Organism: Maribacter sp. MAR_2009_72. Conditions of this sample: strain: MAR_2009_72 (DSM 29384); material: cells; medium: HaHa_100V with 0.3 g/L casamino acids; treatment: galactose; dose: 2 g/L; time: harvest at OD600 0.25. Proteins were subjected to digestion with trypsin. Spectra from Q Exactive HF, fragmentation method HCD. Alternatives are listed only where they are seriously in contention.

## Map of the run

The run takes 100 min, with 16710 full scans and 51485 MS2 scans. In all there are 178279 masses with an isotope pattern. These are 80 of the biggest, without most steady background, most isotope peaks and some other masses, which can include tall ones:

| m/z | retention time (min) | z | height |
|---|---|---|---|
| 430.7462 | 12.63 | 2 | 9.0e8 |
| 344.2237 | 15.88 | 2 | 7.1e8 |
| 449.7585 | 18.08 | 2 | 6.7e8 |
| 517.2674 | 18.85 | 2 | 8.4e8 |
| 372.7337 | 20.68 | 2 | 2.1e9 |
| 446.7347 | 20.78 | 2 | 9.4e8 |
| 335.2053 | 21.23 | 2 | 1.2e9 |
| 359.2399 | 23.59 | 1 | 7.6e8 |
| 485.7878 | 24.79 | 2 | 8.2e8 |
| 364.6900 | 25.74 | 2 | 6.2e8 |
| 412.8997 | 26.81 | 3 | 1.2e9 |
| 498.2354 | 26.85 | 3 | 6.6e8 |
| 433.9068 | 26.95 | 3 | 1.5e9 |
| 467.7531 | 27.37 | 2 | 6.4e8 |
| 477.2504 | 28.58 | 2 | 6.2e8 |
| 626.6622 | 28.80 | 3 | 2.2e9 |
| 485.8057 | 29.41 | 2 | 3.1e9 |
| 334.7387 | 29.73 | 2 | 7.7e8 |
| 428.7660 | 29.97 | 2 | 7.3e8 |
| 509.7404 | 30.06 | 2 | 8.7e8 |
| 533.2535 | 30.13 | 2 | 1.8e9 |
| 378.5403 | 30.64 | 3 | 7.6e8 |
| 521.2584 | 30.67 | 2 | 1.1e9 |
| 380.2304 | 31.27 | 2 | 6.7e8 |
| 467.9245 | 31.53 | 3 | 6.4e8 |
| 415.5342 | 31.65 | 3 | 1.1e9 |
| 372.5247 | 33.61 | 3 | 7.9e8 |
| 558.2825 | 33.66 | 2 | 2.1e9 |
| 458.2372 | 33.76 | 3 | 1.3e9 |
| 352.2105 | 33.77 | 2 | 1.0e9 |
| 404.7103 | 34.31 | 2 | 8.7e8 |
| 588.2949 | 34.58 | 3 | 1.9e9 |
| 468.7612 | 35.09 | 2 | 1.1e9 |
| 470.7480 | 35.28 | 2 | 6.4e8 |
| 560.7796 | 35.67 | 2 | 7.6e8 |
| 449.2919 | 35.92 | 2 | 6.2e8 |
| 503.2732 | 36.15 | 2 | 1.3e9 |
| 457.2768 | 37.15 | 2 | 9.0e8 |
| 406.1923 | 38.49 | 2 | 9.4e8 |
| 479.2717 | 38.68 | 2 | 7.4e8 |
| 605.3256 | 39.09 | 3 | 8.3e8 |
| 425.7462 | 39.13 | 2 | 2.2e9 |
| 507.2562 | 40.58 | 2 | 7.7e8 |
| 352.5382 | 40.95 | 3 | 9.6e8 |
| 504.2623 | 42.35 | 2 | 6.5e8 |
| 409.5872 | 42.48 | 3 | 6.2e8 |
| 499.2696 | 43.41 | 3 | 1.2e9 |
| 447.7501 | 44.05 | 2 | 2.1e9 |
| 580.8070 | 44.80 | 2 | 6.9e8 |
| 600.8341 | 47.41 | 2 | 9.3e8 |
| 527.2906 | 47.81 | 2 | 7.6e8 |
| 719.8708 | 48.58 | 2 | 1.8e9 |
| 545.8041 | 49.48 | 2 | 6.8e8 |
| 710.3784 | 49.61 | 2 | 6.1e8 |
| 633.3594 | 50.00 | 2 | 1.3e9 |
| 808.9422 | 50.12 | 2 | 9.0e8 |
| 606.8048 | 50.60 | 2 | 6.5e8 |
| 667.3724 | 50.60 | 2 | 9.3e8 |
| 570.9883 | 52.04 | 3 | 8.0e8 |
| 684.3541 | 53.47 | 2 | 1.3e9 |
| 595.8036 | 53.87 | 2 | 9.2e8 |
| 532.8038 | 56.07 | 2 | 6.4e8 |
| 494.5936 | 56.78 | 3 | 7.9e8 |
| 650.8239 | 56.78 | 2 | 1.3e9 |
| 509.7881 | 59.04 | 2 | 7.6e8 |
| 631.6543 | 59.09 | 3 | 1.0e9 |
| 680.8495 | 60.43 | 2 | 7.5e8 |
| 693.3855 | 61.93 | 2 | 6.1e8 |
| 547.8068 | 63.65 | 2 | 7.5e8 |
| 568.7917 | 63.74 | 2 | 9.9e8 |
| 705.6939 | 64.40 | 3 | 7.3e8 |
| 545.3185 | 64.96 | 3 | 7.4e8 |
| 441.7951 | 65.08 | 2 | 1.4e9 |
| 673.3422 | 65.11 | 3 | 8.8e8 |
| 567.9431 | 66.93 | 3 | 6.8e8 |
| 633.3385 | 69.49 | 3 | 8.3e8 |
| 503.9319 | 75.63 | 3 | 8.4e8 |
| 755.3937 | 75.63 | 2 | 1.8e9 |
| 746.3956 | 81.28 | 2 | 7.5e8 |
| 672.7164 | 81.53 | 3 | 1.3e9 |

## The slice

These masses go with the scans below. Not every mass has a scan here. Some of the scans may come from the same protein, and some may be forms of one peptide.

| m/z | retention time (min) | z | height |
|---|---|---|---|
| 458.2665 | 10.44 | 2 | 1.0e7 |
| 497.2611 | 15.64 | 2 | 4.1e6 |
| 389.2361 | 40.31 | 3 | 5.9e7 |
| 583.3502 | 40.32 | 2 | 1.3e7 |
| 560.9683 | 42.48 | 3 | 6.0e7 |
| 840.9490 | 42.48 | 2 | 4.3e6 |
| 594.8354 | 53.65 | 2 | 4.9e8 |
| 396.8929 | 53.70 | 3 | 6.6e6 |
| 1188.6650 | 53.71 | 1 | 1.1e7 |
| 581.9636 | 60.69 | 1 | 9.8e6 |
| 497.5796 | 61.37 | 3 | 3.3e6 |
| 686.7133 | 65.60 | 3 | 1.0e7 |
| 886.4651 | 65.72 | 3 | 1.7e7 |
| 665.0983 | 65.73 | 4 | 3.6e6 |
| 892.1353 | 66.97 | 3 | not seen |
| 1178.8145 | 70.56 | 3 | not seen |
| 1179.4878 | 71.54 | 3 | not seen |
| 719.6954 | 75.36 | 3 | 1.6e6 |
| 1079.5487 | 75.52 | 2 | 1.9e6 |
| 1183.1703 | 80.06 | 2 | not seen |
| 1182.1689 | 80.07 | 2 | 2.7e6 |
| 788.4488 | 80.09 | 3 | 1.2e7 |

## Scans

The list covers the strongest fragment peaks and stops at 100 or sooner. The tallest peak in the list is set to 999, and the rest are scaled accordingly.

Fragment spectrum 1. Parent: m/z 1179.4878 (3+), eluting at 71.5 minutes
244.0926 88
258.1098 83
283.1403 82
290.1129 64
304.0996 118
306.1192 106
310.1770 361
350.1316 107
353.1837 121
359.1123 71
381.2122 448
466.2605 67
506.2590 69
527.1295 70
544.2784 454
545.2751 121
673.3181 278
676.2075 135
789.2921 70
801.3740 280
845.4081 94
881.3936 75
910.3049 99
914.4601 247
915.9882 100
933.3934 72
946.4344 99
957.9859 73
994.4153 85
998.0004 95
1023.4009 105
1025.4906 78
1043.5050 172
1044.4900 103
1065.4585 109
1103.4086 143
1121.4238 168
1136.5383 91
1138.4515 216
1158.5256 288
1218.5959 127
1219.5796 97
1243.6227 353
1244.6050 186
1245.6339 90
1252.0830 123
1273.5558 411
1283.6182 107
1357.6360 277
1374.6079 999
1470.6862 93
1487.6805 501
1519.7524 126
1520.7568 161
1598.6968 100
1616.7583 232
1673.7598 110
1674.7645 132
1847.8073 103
Fragment annotation: 244.0926 int(DQ) | 258.1098 int(QE) | 290.1129 b3-H2O | 310.1770 y2 | 350.1316 int(YGE) | 381.2122 y3 | 544.2784 y4 | 673.3181 y5 | 801.3740 y6 | 914.4601 y7 | 1025.4906 y8-H2O | 1043.5050 y8 | 1121.4238 b11-NH3 | 1138.4515 b11 | 1158.5256 y9 | 1273.5558 y10 | 1374.6079 y11 | 1470.6862 y12-NH3 | 1487.6805 y12 | 1598.6968 y13-H2O | 1616.7583 y13 | 1673.7598 y14 | 1674.7645 y14 M+1
Sequences that fit:
- GSYGEMGNDQVSFDSNGDGEITDDELQEYAYK at M+3 (about even)
- GSYGEMGNDQVSFDSN[Deamidated]GDGEITDDELQEYAYK at M+2 (about even)
Deamidation and a 13C precursor both add about 1 Da.

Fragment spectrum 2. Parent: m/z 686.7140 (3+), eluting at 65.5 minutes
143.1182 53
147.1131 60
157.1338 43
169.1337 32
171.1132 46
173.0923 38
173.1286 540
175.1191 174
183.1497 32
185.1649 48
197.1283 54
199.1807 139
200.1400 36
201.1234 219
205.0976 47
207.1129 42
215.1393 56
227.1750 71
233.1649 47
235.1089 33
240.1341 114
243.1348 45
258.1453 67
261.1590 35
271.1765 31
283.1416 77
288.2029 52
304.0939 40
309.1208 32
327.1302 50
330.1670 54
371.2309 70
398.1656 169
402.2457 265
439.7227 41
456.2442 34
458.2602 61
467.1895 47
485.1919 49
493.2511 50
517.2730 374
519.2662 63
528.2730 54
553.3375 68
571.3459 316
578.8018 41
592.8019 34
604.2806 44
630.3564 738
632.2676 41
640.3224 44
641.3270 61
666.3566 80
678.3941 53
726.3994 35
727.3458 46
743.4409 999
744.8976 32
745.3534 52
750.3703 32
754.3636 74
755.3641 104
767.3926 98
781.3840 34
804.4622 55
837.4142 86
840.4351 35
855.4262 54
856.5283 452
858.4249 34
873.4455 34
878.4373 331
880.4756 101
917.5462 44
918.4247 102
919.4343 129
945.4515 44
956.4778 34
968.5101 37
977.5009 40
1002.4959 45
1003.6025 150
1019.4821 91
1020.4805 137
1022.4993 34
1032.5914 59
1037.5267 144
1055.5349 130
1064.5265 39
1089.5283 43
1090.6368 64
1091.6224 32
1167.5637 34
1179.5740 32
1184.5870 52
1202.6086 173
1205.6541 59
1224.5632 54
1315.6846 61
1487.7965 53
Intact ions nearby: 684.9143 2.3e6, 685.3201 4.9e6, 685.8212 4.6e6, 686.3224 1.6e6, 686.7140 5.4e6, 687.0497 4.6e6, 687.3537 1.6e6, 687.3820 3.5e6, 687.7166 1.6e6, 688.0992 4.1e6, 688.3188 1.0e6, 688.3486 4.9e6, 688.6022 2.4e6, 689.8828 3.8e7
Fragment annotation: 173.1286 a2 | 175.1191 y1 | 199.1807 int(II-CO) | 201.1234 b2 | 207.1129 int(SF-CO) | 215.1393 int(IE-CO) | 227.1750 int(II) | 233.1649 int(FI-CO) | 235.1089 int(SF) | 240.1341 int(EK-H2O) | 243.1348 int(IE) | 258.1453 int(EK) | 261.1590 int(FI) | 271.1765 y2-NH3 | 283.1416 int(PGQ) | 288.2029 y2 | 330.1670 b3 | 371.2309 int(IEK) | 398.1656 int(PGQD) | 402.2457 y3 | 456.2442 int(ILDN) | 458.2602 b4 | 517.2730 y4 | 519.2662 b10-H2O^2 | 528.2730 b10^2 | 553.3375 b5-H2O | 571.3459 b5 | 592.8019 b11-H2O^2 | 630.3564 y5 | 632.2676 int(PGQDSF) | 743.4409 y6 | 856.5283 y7 | 968.5101 b9 | 1003.6025 y8 | 1037.5267 b10-H2O | 1055.5349 b10 | 1090.6368 y9 | 1184.5870 b11-H2O | 1202.6086 b11 | 1205.6541 y10 | 1315.6846 b12 | 1487.7965 y13
Sequences that fit:
- SIEKIPGQDSFIILDNIR (almost certain)

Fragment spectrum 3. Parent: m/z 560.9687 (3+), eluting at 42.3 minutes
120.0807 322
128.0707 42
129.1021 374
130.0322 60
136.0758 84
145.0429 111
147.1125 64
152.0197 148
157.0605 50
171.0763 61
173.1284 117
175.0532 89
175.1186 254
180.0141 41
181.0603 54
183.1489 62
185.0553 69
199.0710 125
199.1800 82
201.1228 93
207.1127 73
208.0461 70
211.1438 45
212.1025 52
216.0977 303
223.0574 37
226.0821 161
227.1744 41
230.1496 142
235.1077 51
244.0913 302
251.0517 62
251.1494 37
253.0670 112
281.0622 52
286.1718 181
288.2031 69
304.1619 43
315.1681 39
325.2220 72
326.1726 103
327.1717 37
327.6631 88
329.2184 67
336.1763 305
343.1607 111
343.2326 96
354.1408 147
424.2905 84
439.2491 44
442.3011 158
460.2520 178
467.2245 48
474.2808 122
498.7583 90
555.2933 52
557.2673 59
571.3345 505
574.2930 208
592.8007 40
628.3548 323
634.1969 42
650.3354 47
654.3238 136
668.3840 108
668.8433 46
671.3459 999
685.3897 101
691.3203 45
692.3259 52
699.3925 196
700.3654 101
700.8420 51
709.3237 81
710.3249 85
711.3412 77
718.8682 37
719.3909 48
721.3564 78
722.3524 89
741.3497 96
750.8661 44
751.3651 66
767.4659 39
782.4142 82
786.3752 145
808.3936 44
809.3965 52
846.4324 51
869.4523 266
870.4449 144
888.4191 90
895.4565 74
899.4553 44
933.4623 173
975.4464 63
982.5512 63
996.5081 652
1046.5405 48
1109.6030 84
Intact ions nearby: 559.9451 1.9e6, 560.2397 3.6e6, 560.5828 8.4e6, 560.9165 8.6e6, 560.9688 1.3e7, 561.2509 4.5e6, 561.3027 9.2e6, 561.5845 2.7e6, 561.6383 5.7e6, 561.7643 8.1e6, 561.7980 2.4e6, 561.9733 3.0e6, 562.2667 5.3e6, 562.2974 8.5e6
Fragment annotation: none
Sequences that fit: no confident match

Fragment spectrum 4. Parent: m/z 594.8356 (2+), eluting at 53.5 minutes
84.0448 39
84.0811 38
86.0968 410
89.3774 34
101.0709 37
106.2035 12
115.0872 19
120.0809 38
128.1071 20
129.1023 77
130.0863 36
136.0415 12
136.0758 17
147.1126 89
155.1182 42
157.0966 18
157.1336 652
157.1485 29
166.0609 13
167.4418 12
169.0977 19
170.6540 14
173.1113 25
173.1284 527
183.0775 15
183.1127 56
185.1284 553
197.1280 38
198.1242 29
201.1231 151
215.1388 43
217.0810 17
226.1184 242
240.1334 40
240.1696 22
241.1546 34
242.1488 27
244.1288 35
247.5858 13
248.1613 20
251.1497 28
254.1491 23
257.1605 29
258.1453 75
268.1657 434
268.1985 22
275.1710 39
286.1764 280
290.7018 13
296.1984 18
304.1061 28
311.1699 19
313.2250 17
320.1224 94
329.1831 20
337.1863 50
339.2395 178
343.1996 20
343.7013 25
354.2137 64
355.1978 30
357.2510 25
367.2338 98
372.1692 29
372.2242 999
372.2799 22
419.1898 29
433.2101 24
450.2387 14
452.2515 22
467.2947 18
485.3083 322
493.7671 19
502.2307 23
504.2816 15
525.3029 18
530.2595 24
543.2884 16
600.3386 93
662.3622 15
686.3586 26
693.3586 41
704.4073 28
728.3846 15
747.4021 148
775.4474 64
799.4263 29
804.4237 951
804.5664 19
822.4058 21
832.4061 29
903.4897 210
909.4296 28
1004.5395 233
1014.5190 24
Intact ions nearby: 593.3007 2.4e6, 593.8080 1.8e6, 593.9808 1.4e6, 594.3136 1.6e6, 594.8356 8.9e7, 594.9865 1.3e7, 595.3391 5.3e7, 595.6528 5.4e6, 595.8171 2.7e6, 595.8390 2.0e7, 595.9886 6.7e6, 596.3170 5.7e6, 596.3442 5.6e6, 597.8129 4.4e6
Fragment annotation: 84.0448 immonium Q-NH3 | 84.0811 immonium K-NH3 | 86.0968 immonium L/I | 101.0709 immonium Q | 120.0809 immonium F | 129.1023 y1-H2O | 130.0863 y1-NH3 | 147.1126 y1 | 157.0966 int(VG) | 157.1336 a2 | 173.1284 int(TV-CO) | 183.1127 int(TV-H2O) | 185.1284 b2 | 197.1280 int(LT-H2O) | 198.1242 int(PQ-CO) | 201.1231 int(TV) | 215.1388 int(LT) | 226.1184 int(PQ) | 257.1605 y2-H2O | 258.1453 y2-NH3 | 268.1657 b3-H2O | 275.1710 y2 | 286.1764 b3 | 320.1224 int(GFD) | 354.2137 y3-H2O | 355.1978 y3-NH3 | 367.2338 b4-H2O | 372.2242 y3 | 419.1898 int(VGFD) | 433.2101 int(GFDL) | 452.2515 y8^2 | 467.2947 y4-H2O | 485.3083 y4 | 493.7671 y9-H2O^2 | 600.3386 y5 | 747.4021 y6 | 799.4263 b8-H2O | 804.4237 y7 | 903.4897 y8 | 1004.5395 y9
Sequences that fit:
- ALTVGFDLPQK (almost certain)
Probably co-isolated: IHPAITAAVSEVGSAMTK/3 at m/z 594.99, with 248.1613 y2 | 251.1497 b2 | 450.2387 y4 | 693.3586 y7 | 704.4073 b7 | 775.4474 b8 | 822.4058 y8 | 909.4296 y9

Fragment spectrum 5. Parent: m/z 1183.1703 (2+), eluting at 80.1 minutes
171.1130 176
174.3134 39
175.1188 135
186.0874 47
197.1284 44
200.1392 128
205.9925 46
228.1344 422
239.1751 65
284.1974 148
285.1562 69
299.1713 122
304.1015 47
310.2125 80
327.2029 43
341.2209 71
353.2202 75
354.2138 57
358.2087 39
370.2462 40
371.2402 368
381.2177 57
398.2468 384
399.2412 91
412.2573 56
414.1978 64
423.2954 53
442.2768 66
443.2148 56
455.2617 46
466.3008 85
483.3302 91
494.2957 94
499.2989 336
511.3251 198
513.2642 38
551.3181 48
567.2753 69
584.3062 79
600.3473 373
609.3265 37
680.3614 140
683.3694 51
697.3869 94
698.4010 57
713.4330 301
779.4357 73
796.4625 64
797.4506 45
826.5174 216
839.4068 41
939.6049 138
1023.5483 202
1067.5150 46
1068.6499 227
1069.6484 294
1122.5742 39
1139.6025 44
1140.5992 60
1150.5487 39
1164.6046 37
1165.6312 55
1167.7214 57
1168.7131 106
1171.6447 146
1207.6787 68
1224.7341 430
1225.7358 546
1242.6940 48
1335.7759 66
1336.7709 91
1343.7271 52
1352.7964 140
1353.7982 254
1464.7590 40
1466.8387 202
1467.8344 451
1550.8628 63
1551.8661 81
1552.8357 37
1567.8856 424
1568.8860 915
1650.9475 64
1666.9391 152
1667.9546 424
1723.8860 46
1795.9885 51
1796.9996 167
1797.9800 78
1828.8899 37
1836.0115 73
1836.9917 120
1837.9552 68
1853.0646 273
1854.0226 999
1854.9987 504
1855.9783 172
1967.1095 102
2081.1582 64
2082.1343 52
Fragment annotation: 171.1130 b2 | 175.1188 y1 | 284.1974 b3 | 285.1562 int(NIG) | 327.2029 int(VIN) | 341.2209 int(INI) | 354.2138 y3-NH3 | 370.2462 a4 | 371.2402 y3 | 381.2177 b4-NH3 | 398.2468 b4 | 414.1978 int(NIGE) | 442.2768 y4 | 483.3302 a5 | 494.2957 b5-NH3 | 499.2989 y5 | 511.3251 b5 | 551.3181 b6-NH3 | 600.3473 y6 | 680.3614 b7-NH3 | 697.3869 b7 | 713.4330 y7 | 779.4357 b8-NH3 | 796.4625 b8 | 826.5174 y8 | 939.6049 y9 | 1068.6499 y10 | 1069.6484 y10 M+1 | 1122.5742 b11-NH3 | 1139.6025 b11 | 1140.5992 b11 M+1 | 1167.7214 y11 | 1224.7341 y12 | 1225.7358 y12 M+1 | 1335.7759 y13-NH3 | 1336.7709 y13-NH3 M+1 | 1352.7964 y13 | 1353.7982 y13 M+1 | 1466.8387 y14 | 1467.8344 y14 M+1 | 1550.8628 y15-NH3 | 1551.8661 y15-NH3 M+1 | 1567.8856 y15 | 1568.8860 y15 M+1 | 1666.9391 y16 | 1667.9546 y16 M+1 | 1795.9885 y17 | 1796.9996 y17 M+1 | 1836.0115 y18-NH3
Sequences that fit:
- AVINIGEVTNQGVELLLTGAPVR at M+2 (more likely than not)
- AVINIGEVTN[Deamidated]QGVELLLTGAPVR at M+1 (less likely)
Deamidation and a 13C precursor both add about 1 Da.

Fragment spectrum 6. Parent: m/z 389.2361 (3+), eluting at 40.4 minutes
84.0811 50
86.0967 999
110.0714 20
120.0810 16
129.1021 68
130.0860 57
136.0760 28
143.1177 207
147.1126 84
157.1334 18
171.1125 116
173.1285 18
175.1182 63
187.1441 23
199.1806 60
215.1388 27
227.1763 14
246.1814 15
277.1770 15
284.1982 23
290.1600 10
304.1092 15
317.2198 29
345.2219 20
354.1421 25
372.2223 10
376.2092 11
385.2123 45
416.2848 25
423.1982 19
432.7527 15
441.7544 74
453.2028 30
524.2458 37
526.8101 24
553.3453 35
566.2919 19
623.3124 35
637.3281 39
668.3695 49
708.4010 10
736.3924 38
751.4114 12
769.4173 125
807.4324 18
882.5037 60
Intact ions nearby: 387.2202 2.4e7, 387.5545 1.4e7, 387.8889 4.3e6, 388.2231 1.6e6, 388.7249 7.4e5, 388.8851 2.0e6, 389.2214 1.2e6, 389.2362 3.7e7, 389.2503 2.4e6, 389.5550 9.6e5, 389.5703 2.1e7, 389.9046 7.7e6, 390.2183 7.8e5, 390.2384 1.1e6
Fragment annotation: 84.0811 immonium K-NH3 | 86.0967 immonium L/I | 110.0714 immonium H | 129.1021 y1-H2O | 130.0860 y1-NH3 | 143.1177 a2 | 147.1126 y1 | 171.1125 b2 | 187.1441 int(LT-CO) | 199.1806 int(LL-CO) | 215.1388 int(LT) | 227.1763 int(LL) | 246.1814 y2 | 277.1770 y5^2 | 284.1982 b3 | 317.2198 y3 | 354.1421 int(TDH) | 376.2092 y7-H2O^2 | 385.2123 y7^2 | 416.2848 y4 | 423.1982 int(DHVA) | 432.7527 y8-H2O^2 | 441.7544 y8^2 | 526.8101 y10^2 | 553.3453 y5 | 668.3695 y6 | 751.4114 y7-H2O | 769.4173 y7 | 882.5037 y8
Sequences that fit:
- IGLLTDHVAVK (almost certain)

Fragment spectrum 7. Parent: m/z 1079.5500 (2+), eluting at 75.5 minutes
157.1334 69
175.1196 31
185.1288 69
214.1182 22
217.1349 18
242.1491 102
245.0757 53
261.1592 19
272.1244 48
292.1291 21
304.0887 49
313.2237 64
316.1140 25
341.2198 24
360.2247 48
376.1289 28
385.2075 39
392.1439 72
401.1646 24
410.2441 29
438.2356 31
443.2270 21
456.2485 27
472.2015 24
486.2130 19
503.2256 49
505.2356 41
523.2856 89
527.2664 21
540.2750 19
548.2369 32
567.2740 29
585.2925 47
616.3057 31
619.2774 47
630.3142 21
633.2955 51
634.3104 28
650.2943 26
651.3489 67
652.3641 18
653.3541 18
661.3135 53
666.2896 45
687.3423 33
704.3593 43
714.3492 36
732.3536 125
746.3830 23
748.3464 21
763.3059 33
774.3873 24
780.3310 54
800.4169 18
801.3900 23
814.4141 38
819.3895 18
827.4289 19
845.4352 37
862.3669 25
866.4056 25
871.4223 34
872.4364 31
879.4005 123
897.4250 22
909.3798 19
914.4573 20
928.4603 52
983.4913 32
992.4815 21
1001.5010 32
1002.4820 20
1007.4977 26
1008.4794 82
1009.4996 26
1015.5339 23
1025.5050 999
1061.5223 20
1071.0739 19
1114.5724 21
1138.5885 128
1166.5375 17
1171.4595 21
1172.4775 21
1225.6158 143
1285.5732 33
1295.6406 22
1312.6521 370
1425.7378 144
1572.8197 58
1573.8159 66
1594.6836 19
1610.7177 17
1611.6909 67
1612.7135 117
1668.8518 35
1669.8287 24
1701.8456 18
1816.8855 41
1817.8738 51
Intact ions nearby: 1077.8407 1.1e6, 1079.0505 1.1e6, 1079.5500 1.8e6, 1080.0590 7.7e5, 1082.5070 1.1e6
Fragment annotation: 157.1334 a2 | 185.1288 b2 | 214.1182 int(NV) | 242.1491 b3 | 245.0757 int(DE) | 261.1592 int(FI) | 272.1244 int(GVD) | 292.1291 int(YQ) | 313.2237 a4 | 341.2198 b4 | 360.2247 y3 | 385.2075 int(IGVD) | 392.1439 int(DEF) | 401.1646 int(GVDE) | 438.2356 b5-H2O | 456.2485 b5 | 503.2256 int(PGGYQ) | 523.2856 y4 | 567.2740 b6-H2O | 585.2925 b6 | 634.3104 y5-NH3 | 651.3489 y5 | 666.2896 int(PGGYQY) | 704.3593 y13-H2O^2 | 714.3492 b7-H2O | 732.3536 b7 | 814.4141 y6 | 827.4289 b8-H2O | 845.4352 b8 | 871.4223 y7 | 914.4573 b9-H2O | 928.4603 y8 | 1001.5010 b10-H2O | 1008.4794 y9-NH3 | 1025.5050 y9 | 1114.5724 b11-H2O | 1138.5885 y10 | 1225.6158 y11 | 1295.6406 y12-NH3 | 1312.6521 y12 | 1425.7378 y13 | 1572.8197 y14 | 1573.8159 y14 M+1 | 1701.8456 y15 | 1816.8855 y16 | 1817.8738 y16 M+1
Sequences that fit:
- AIGVDEFISSLPGGYQYNVK at M+1 (almost certain)

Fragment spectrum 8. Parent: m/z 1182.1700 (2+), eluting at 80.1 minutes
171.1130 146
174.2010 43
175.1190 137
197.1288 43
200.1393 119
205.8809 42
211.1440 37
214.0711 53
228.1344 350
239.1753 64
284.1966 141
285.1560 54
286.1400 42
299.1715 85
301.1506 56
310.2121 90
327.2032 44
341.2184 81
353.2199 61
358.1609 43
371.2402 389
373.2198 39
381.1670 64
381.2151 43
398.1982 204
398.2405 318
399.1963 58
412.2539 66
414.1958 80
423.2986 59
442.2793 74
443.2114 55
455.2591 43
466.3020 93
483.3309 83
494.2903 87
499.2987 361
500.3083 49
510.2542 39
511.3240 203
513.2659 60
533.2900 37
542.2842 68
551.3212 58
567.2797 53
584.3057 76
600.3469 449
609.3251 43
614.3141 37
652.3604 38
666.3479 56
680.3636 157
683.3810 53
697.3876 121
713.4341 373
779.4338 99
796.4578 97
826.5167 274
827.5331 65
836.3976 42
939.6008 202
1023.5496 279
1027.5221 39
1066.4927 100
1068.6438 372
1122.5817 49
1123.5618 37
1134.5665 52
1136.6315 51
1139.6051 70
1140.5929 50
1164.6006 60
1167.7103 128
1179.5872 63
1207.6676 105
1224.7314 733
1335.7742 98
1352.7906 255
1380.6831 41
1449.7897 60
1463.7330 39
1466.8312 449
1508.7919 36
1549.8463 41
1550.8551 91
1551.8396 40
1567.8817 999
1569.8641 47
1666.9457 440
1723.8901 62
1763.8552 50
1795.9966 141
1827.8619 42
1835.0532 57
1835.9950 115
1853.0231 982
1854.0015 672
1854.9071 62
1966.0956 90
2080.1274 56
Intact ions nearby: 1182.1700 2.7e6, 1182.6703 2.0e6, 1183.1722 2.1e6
Fragment annotation: 171.1130 b2 | 175.1190 y1 | 197.1288 int(PV) | 200.1393 int(IN-CO) | 228.1344 int(IN) | 284.1966 b3 | 285.1560 int(NIG) | 286.1400 int(GEV) | 327.2032 int(VIN) | 341.2184 int(INI) | 371.2402 y3 | 381.2151 b4-NH3 | 398.2405 b4 | 399.1963 int(NQGV) | 414.1958 int(NIGE) | 442.2793 y4 | 483.3309 a5 | 499.2987 y5 | 511.3240 b5 | 551.3212 b6-NH3 | 600.3469 y6 | 680.3636 b7-NH3 | 697.3876 b7 | 713.4341 y7 | 779.4338 b8-NH3 | 796.4578 b8 | 826.5167 y8 | 939.6008 y9 | 1068.6438 y10 | 1122.5817 b11-NH3 | 1139.6051 b11 | 1167.7103 y11 | 1224.7314 y12 | 1335.7742 y13-NH3 | 1352.7906 y13 | 1466.8312 y14 | 1550.8551 y15-NH3 | 1567.8817 y15 | 1666.9457 y16 | 1795.9966 y17 | 1835.9950 y18-NH3 | 1853.0231 y18 | 1966.0956 y19 | 2080.1274 y20
Sequences that fit:
- AVINIGEVTNQGVELLLTGAPVR (almost certain)

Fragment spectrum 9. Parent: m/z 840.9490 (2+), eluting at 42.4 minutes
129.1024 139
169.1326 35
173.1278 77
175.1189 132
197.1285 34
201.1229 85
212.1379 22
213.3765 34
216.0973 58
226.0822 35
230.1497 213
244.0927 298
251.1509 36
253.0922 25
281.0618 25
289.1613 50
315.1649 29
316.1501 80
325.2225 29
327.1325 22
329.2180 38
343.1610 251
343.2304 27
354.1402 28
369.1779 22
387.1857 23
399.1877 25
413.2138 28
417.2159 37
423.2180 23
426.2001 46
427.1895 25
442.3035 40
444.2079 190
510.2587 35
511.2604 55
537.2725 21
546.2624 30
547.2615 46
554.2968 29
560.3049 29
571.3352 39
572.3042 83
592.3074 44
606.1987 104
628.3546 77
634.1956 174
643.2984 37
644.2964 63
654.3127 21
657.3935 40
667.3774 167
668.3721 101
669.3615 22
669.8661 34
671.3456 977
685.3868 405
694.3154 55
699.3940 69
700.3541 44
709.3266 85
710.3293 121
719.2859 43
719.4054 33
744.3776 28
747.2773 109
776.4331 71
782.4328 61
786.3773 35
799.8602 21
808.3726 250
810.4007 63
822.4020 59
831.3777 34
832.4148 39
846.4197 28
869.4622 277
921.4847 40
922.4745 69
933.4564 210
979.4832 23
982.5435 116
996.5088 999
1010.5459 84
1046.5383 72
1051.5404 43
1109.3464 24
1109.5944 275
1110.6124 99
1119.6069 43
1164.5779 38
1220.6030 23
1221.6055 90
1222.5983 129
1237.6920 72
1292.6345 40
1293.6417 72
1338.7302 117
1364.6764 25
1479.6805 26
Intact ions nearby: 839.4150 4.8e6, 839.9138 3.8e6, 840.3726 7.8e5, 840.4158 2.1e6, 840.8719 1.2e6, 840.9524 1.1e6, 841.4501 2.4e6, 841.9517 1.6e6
Fragment annotation: none
Sequences that fit: no confident match

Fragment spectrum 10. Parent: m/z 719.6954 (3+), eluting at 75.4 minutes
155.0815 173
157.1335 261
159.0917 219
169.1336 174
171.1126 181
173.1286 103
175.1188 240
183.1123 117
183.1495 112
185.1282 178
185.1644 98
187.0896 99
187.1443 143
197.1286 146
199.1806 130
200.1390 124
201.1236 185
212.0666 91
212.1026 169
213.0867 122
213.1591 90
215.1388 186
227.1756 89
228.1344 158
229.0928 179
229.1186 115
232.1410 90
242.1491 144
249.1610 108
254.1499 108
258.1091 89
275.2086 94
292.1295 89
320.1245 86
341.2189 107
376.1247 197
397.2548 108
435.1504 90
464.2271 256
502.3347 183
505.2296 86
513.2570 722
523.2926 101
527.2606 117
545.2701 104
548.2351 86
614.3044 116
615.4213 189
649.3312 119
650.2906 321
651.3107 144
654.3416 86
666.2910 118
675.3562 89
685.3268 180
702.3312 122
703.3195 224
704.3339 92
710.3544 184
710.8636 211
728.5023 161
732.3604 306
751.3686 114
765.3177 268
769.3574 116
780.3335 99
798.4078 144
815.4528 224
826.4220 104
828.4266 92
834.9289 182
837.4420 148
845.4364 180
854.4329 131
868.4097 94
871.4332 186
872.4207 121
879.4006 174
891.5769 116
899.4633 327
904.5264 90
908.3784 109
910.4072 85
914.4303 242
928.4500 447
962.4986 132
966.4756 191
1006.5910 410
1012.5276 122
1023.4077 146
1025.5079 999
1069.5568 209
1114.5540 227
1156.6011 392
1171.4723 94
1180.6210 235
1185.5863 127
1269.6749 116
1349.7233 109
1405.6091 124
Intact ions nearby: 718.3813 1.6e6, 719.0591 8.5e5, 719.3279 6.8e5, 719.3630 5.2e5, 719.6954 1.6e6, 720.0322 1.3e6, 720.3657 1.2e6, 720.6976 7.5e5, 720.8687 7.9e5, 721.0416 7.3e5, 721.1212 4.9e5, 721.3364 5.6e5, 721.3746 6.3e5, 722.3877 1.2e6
Fragment annotation: 157.1335 a2 | 185.1282 b2 | 212.1026 int(PGG) | 242.1491 b3 | 341.2189 b4 | 505.2296 int(DEFI) | 513.2570 y9^2 | 523.2926 y4 | 666.2910 int(PGGYQY) | 732.3604 b7 | 845.4364 b8 | 871.4332 y7 | 928.4500 y8 | 1025.5079 y9
Sequences that fit:
- AIGVDEFISSLPGGYQYNVK (highly likely)

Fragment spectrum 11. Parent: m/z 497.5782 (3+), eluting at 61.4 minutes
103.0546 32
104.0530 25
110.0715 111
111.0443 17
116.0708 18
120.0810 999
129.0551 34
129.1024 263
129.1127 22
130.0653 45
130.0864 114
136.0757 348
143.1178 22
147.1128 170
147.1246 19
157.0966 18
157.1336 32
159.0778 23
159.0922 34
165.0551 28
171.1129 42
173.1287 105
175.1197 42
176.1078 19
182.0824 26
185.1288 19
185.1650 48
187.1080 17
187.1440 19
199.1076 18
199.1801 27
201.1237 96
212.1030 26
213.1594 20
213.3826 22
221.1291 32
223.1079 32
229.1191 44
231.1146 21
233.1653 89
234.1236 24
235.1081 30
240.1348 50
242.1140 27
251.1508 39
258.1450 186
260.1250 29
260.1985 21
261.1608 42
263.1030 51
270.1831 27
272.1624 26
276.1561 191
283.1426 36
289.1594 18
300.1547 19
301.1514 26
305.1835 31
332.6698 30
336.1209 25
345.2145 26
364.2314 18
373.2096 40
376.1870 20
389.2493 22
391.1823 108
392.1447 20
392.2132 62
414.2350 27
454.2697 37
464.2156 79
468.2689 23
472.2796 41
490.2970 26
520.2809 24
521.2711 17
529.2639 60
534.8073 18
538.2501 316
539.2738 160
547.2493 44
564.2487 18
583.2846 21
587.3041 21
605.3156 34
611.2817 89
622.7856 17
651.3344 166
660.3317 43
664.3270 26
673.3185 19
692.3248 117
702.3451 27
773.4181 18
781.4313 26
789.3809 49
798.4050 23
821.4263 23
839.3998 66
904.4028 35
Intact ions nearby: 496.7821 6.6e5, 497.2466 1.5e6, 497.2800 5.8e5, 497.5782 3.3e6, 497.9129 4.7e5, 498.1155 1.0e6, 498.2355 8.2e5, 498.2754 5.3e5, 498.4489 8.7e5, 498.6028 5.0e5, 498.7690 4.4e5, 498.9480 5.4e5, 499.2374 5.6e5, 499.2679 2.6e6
Fragment annotation: 120.0810 immonium F | 129.1024 y1-H2O | 130.0864 y1-NH3 | 136.0757 immonium Y | 147.1128 y1 | 199.1076 b4-NH3^2 | 201.1237 a2 | 229.1191 b2 | 233.1653 int(FI-CO) | 235.1081 int(FD-CO) | 258.1450 y2-H2O | 261.1608 int(FI) | 263.1030 int(FD) | 276.1561 y2 | 301.1514 int(KGD) | 336.1209 int(GDY) | 376.1870 int(IFD) | 391.1823 y3 | 392.1447 int(FDE) | 414.2350 b4 | 464.2156 int(KGDY) | 529.2639 b5 | 538.2501 y4 | 651.3344 y5 | 664.3270 a6 | 692.3248 b6 | 798.4050 y6 | 839.3998 b7
Sequences that fit:
- DIKGDYFIFDEK at M+1 (almost certain)

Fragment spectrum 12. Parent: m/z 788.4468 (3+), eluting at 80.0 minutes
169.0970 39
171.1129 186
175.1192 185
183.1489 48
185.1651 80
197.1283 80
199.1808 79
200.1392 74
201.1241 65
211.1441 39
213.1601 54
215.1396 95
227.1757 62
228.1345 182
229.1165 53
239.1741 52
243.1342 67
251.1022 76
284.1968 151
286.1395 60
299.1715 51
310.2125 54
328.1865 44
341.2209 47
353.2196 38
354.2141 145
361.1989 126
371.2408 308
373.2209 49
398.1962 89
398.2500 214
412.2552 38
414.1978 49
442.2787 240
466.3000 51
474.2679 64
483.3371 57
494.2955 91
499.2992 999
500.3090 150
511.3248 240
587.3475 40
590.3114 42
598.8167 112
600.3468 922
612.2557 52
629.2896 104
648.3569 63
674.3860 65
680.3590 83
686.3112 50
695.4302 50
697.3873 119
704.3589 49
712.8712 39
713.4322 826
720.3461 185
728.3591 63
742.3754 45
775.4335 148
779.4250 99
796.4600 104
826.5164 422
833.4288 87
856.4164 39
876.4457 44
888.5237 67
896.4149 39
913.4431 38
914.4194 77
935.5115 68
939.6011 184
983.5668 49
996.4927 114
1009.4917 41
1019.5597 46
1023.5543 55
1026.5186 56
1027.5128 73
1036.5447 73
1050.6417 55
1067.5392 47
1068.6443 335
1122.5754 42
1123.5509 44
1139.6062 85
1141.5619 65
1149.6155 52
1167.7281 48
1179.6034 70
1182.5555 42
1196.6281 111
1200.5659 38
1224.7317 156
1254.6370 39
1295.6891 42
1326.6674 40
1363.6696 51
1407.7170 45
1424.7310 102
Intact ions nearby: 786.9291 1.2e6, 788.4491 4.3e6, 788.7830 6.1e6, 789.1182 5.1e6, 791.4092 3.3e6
Same neutral mass as scan 8, in a different charge state and at about the same time. Shared peaks include that scan's y4, y5, y6, y7, y8, y9, y10 and y12.
Fragment annotation: 169.0970 int(AP) | 171.1129 b2 | 175.1192 y1 | 185.1651 int(VI-CO) | 197.1283 int(PV) | 199.1808 int(LL-CO) | 200.1392 int(IN-CO) | 201.1241 int(VT) | 213.1601 int(VI) | 215.1396 int(LT) | 227.1757 int(LL) | 228.1345 int(IN) | 229.1165 int(EV) | 243.1342 int(EL) | 284.1968 b3 | 286.1395 int(GEV) | 341.2209 int(INI) | 354.2141 y3-NH3 | 371.2408 y3 | 414.1978 int(NIGE) | 442.2787 y4 | 494.2955 b5-NH3 | 499.2992 y5 | 511.3248 b5 | 600.3468 y6 | 680.3590 b7-NH3 | 697.3873 b7 | 713.4322 y7 | 775.4335 y15-H2O^2 | 779.4250 b8-NH3 | 796.4600 b8 | 826.5164 y8 | 939.6011 y9 | 1050.6417 y10-H2O | 1068.6443 y10 | 1122.5754 b11-NH3 | 1139.6062 b11 | 1179.6034 b12-NH3 | 1196.6281 b12 | 1224.7317 y12 | 1295.6891 b13 | 1407.7170 b14-NH3 | 1424.7310 b14
Sequences that fit:
- AVINIGEVTNQGVELLLTGAPVR (almost certain)

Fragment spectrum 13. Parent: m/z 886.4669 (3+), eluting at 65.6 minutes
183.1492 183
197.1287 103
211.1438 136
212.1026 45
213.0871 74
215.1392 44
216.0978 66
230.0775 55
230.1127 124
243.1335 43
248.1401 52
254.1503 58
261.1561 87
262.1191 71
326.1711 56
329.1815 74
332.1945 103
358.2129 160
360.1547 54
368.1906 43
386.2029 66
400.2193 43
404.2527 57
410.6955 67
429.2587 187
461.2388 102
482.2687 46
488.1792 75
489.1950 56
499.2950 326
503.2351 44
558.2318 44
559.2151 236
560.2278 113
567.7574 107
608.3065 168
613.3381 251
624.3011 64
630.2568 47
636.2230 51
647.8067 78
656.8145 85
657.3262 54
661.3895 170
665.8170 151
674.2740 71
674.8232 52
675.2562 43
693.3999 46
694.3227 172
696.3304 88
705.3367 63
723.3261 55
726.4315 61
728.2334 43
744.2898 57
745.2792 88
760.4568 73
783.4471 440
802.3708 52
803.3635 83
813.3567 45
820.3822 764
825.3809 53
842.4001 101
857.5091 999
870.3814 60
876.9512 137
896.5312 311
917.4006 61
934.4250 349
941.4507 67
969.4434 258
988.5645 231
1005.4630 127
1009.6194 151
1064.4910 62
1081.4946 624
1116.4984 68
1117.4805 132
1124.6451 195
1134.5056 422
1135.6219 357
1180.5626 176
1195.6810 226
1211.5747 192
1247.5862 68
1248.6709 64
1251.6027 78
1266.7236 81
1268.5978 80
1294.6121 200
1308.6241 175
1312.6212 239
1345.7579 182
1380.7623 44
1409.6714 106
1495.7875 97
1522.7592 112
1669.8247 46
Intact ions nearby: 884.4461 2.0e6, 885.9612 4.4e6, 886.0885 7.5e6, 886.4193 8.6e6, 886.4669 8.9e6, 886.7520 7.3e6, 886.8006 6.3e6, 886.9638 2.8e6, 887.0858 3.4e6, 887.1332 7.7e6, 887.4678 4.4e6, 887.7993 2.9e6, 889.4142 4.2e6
Fragment annotation: 212.1026 b3-H2O | 230.1127 b3 | 254.1503 int(PVG) | 329.1815 int(GTVA) | 358.2129 int(PIF) | 404.2527 y4 | 429.2587 y9^2 | 647.8067 b13-H2O^2 | 656.8145 b13^2 | 661.3895 y7 | 696.3304 b14-H2O^2 | 705.3367 b14^2 | 760.4568 y8 | 813.3567 b8 | 857.5091 y9 | 870.3814 b9 | 941.4507 a10 | 969.4434 b10 | 1135.6219 y11 | 1211.5747 b12 | 1294.6121 b13-H2O | 1312.6212 b13 | 1345.7579 y13 | 1409.6714 b14 | 1522.7592 b15 | 1669.8247 b16
Sequences that fit:
- AGTMVTDHGVIETPIFMPVGTVASVK (highly likely)

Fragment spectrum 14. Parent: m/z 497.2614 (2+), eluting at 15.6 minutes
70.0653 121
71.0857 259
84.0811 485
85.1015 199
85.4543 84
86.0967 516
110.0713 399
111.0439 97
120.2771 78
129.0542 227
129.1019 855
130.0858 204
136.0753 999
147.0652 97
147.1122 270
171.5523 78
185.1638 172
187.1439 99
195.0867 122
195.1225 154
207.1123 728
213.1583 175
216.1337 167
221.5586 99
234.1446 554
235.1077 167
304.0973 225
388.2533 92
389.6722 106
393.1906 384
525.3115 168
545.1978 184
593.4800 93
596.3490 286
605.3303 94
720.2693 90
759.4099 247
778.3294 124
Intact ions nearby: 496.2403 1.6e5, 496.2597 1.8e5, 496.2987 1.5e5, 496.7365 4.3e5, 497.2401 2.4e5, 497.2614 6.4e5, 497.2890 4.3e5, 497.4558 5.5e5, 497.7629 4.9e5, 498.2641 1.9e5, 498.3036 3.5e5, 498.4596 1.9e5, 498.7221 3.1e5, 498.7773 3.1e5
Fragment annotation: 84.0811 immonium K-NH3 | 86.0967 immonium L/I | 110.0713 immonium H | 129.1019 y1-H2O | 130.0858 y1-NH3 | 136.0753 immonium Y | 147.1122 y1 | 207.1123 a2 | 235.1077 b2 | 388.2533 y3 | 525.3115 y4 | 596.3490 y5 | 759.4099 y6
Sequences that fit:
- AYYAHQIK (highly likely)

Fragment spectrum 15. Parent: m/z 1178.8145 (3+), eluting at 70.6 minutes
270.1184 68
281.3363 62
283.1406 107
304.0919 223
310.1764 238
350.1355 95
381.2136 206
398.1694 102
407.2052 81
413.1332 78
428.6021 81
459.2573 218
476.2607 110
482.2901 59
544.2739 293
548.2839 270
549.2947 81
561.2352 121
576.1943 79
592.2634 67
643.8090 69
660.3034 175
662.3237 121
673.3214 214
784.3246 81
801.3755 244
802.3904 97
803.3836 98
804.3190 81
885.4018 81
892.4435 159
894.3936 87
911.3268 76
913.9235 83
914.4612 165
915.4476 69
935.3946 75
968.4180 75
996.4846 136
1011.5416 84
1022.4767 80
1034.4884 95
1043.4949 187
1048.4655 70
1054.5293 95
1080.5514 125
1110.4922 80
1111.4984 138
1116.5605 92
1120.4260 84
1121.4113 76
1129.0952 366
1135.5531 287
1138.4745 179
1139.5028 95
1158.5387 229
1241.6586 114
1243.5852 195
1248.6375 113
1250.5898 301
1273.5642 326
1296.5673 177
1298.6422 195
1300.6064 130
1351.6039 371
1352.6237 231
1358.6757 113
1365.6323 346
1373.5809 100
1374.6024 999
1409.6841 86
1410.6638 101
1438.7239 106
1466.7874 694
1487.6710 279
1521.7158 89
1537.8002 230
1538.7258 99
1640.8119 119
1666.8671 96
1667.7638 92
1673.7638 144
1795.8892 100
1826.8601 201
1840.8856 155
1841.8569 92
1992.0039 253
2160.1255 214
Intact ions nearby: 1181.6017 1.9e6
Fragment annotation: 310.1764 y2 | 350.1355 int(YGE) | 381.2136 y3 | 398.1694 int(YAY) | 544.2739 y4 | 673.3214 y5 | 801.3755 y6 | 911.3268 b9 | 914.4612 y7 | 1043.4949 y8 | 1120.4260 b11-H2O | 1121.4113 b11-NH3 | 1158.5387 y9 | 1273.5642 y10 | 1374.6024 y11 | 1487.6710 y12 | 1673.7638 y14
Sequences that fit:
- GSYGEMGNDQVSFDSN[Deamidated]GDGEITDDELQEYAYK (more likely than not)
- GSYGEMGNDQVSFDSNGDGEITDDELQEYAYK at M+1 (less likely)
Deamidation and a 13C precursor both add about 1 Da.

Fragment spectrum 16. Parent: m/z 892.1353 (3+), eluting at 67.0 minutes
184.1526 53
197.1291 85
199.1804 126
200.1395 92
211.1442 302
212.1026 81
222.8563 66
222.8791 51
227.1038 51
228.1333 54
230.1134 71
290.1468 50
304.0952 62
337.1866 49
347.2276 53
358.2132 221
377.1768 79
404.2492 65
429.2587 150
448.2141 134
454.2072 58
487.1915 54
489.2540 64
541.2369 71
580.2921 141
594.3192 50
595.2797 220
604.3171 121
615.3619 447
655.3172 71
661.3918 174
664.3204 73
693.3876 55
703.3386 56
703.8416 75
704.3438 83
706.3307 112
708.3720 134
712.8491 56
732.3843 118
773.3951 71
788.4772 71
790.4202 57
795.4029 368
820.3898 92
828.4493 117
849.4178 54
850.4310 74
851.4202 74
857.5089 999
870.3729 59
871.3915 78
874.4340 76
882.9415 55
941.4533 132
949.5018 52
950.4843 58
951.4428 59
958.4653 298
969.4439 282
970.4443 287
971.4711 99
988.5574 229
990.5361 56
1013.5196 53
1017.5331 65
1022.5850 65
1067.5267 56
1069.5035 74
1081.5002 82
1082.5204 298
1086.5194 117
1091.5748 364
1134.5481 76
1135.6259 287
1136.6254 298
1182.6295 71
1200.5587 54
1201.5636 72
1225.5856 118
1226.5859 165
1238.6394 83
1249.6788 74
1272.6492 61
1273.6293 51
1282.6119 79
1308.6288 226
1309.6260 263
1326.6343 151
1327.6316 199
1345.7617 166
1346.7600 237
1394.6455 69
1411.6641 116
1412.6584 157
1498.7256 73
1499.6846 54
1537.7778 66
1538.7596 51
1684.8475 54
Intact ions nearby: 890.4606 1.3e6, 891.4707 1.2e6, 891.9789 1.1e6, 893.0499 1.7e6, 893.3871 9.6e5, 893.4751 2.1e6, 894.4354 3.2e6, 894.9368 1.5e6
Fragment annotation: 212.1026 b3-H2O | 230.1134 b3 | 404.2492 y4 | 429.2587 y9^2 | 661.3918 y7 | 704.3438 b14-H2O^2 | 857.5089 y9 | 988.5574 y10 | 1135.6259 y11 | 1136.6254 y11 M+1 | 1345.7617 y13 | 1346.7600 y13 M+1 | 1538.7596 b15
Sequences that fit:
- AGTM[Oxidation]VTDHGVIETPIFMPVGTVASVK at M+1 (more likely than not)
- AGTMVTDHGVIETP[Oxidation]IFMPVGTVASVK at M+1 (less likely)
The peaks do not settle the modification site.

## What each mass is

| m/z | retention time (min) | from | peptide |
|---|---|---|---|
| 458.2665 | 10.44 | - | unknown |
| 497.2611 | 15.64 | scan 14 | AYYAHQIK |
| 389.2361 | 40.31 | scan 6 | IGLLTDHVAVK |
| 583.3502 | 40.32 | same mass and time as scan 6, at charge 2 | IGLLTDHVAVK |
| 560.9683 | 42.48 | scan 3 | unknown |
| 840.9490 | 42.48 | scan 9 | unknown |
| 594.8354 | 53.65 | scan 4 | ALTVGFDLPQK |
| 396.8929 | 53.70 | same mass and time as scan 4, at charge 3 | ALTVGFDLPQK |
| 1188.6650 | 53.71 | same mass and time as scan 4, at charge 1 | ALTVGFDLPQK |
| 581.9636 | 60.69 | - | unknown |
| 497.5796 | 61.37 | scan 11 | DIKGDYFIFDEK at M+1 |
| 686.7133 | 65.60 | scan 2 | SIEKIPGQDSFIILDNIR |
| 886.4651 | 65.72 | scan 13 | AGTMVTDHGVIETPIFMPVGTVASVK |
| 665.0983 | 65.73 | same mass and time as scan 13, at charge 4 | AGTMVTDHGVIETPIFMPVGTVASVK |
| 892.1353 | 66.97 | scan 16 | AGTM[Oxidation]VTDHGVIETPIFMPVGTVASVK at M+1 (site uncertain) |
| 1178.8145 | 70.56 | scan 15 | GSYGEMGNDQVSFDSN[Deamidated]GDGEITDDELQEYAYK (uncertain) |
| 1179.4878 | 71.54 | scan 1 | GSYGEMGNDQVSFDSNGDGEITDDELQEYAYK at M+3 (uncertain) |
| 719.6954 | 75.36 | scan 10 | AIGVDEFISSLPGGYQYNVK |
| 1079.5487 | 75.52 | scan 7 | AIGVDEFISSLPGGYQYNVK at M+1 |
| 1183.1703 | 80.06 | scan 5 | AVINIGEVTNQGVELLLTGAPVR at M+2 (uncertain) |
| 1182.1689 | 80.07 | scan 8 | AVINIGEVTNQGVELLLTGAPVR |
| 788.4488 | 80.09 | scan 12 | AVINIGEVTNQGVELLLTGAPVR |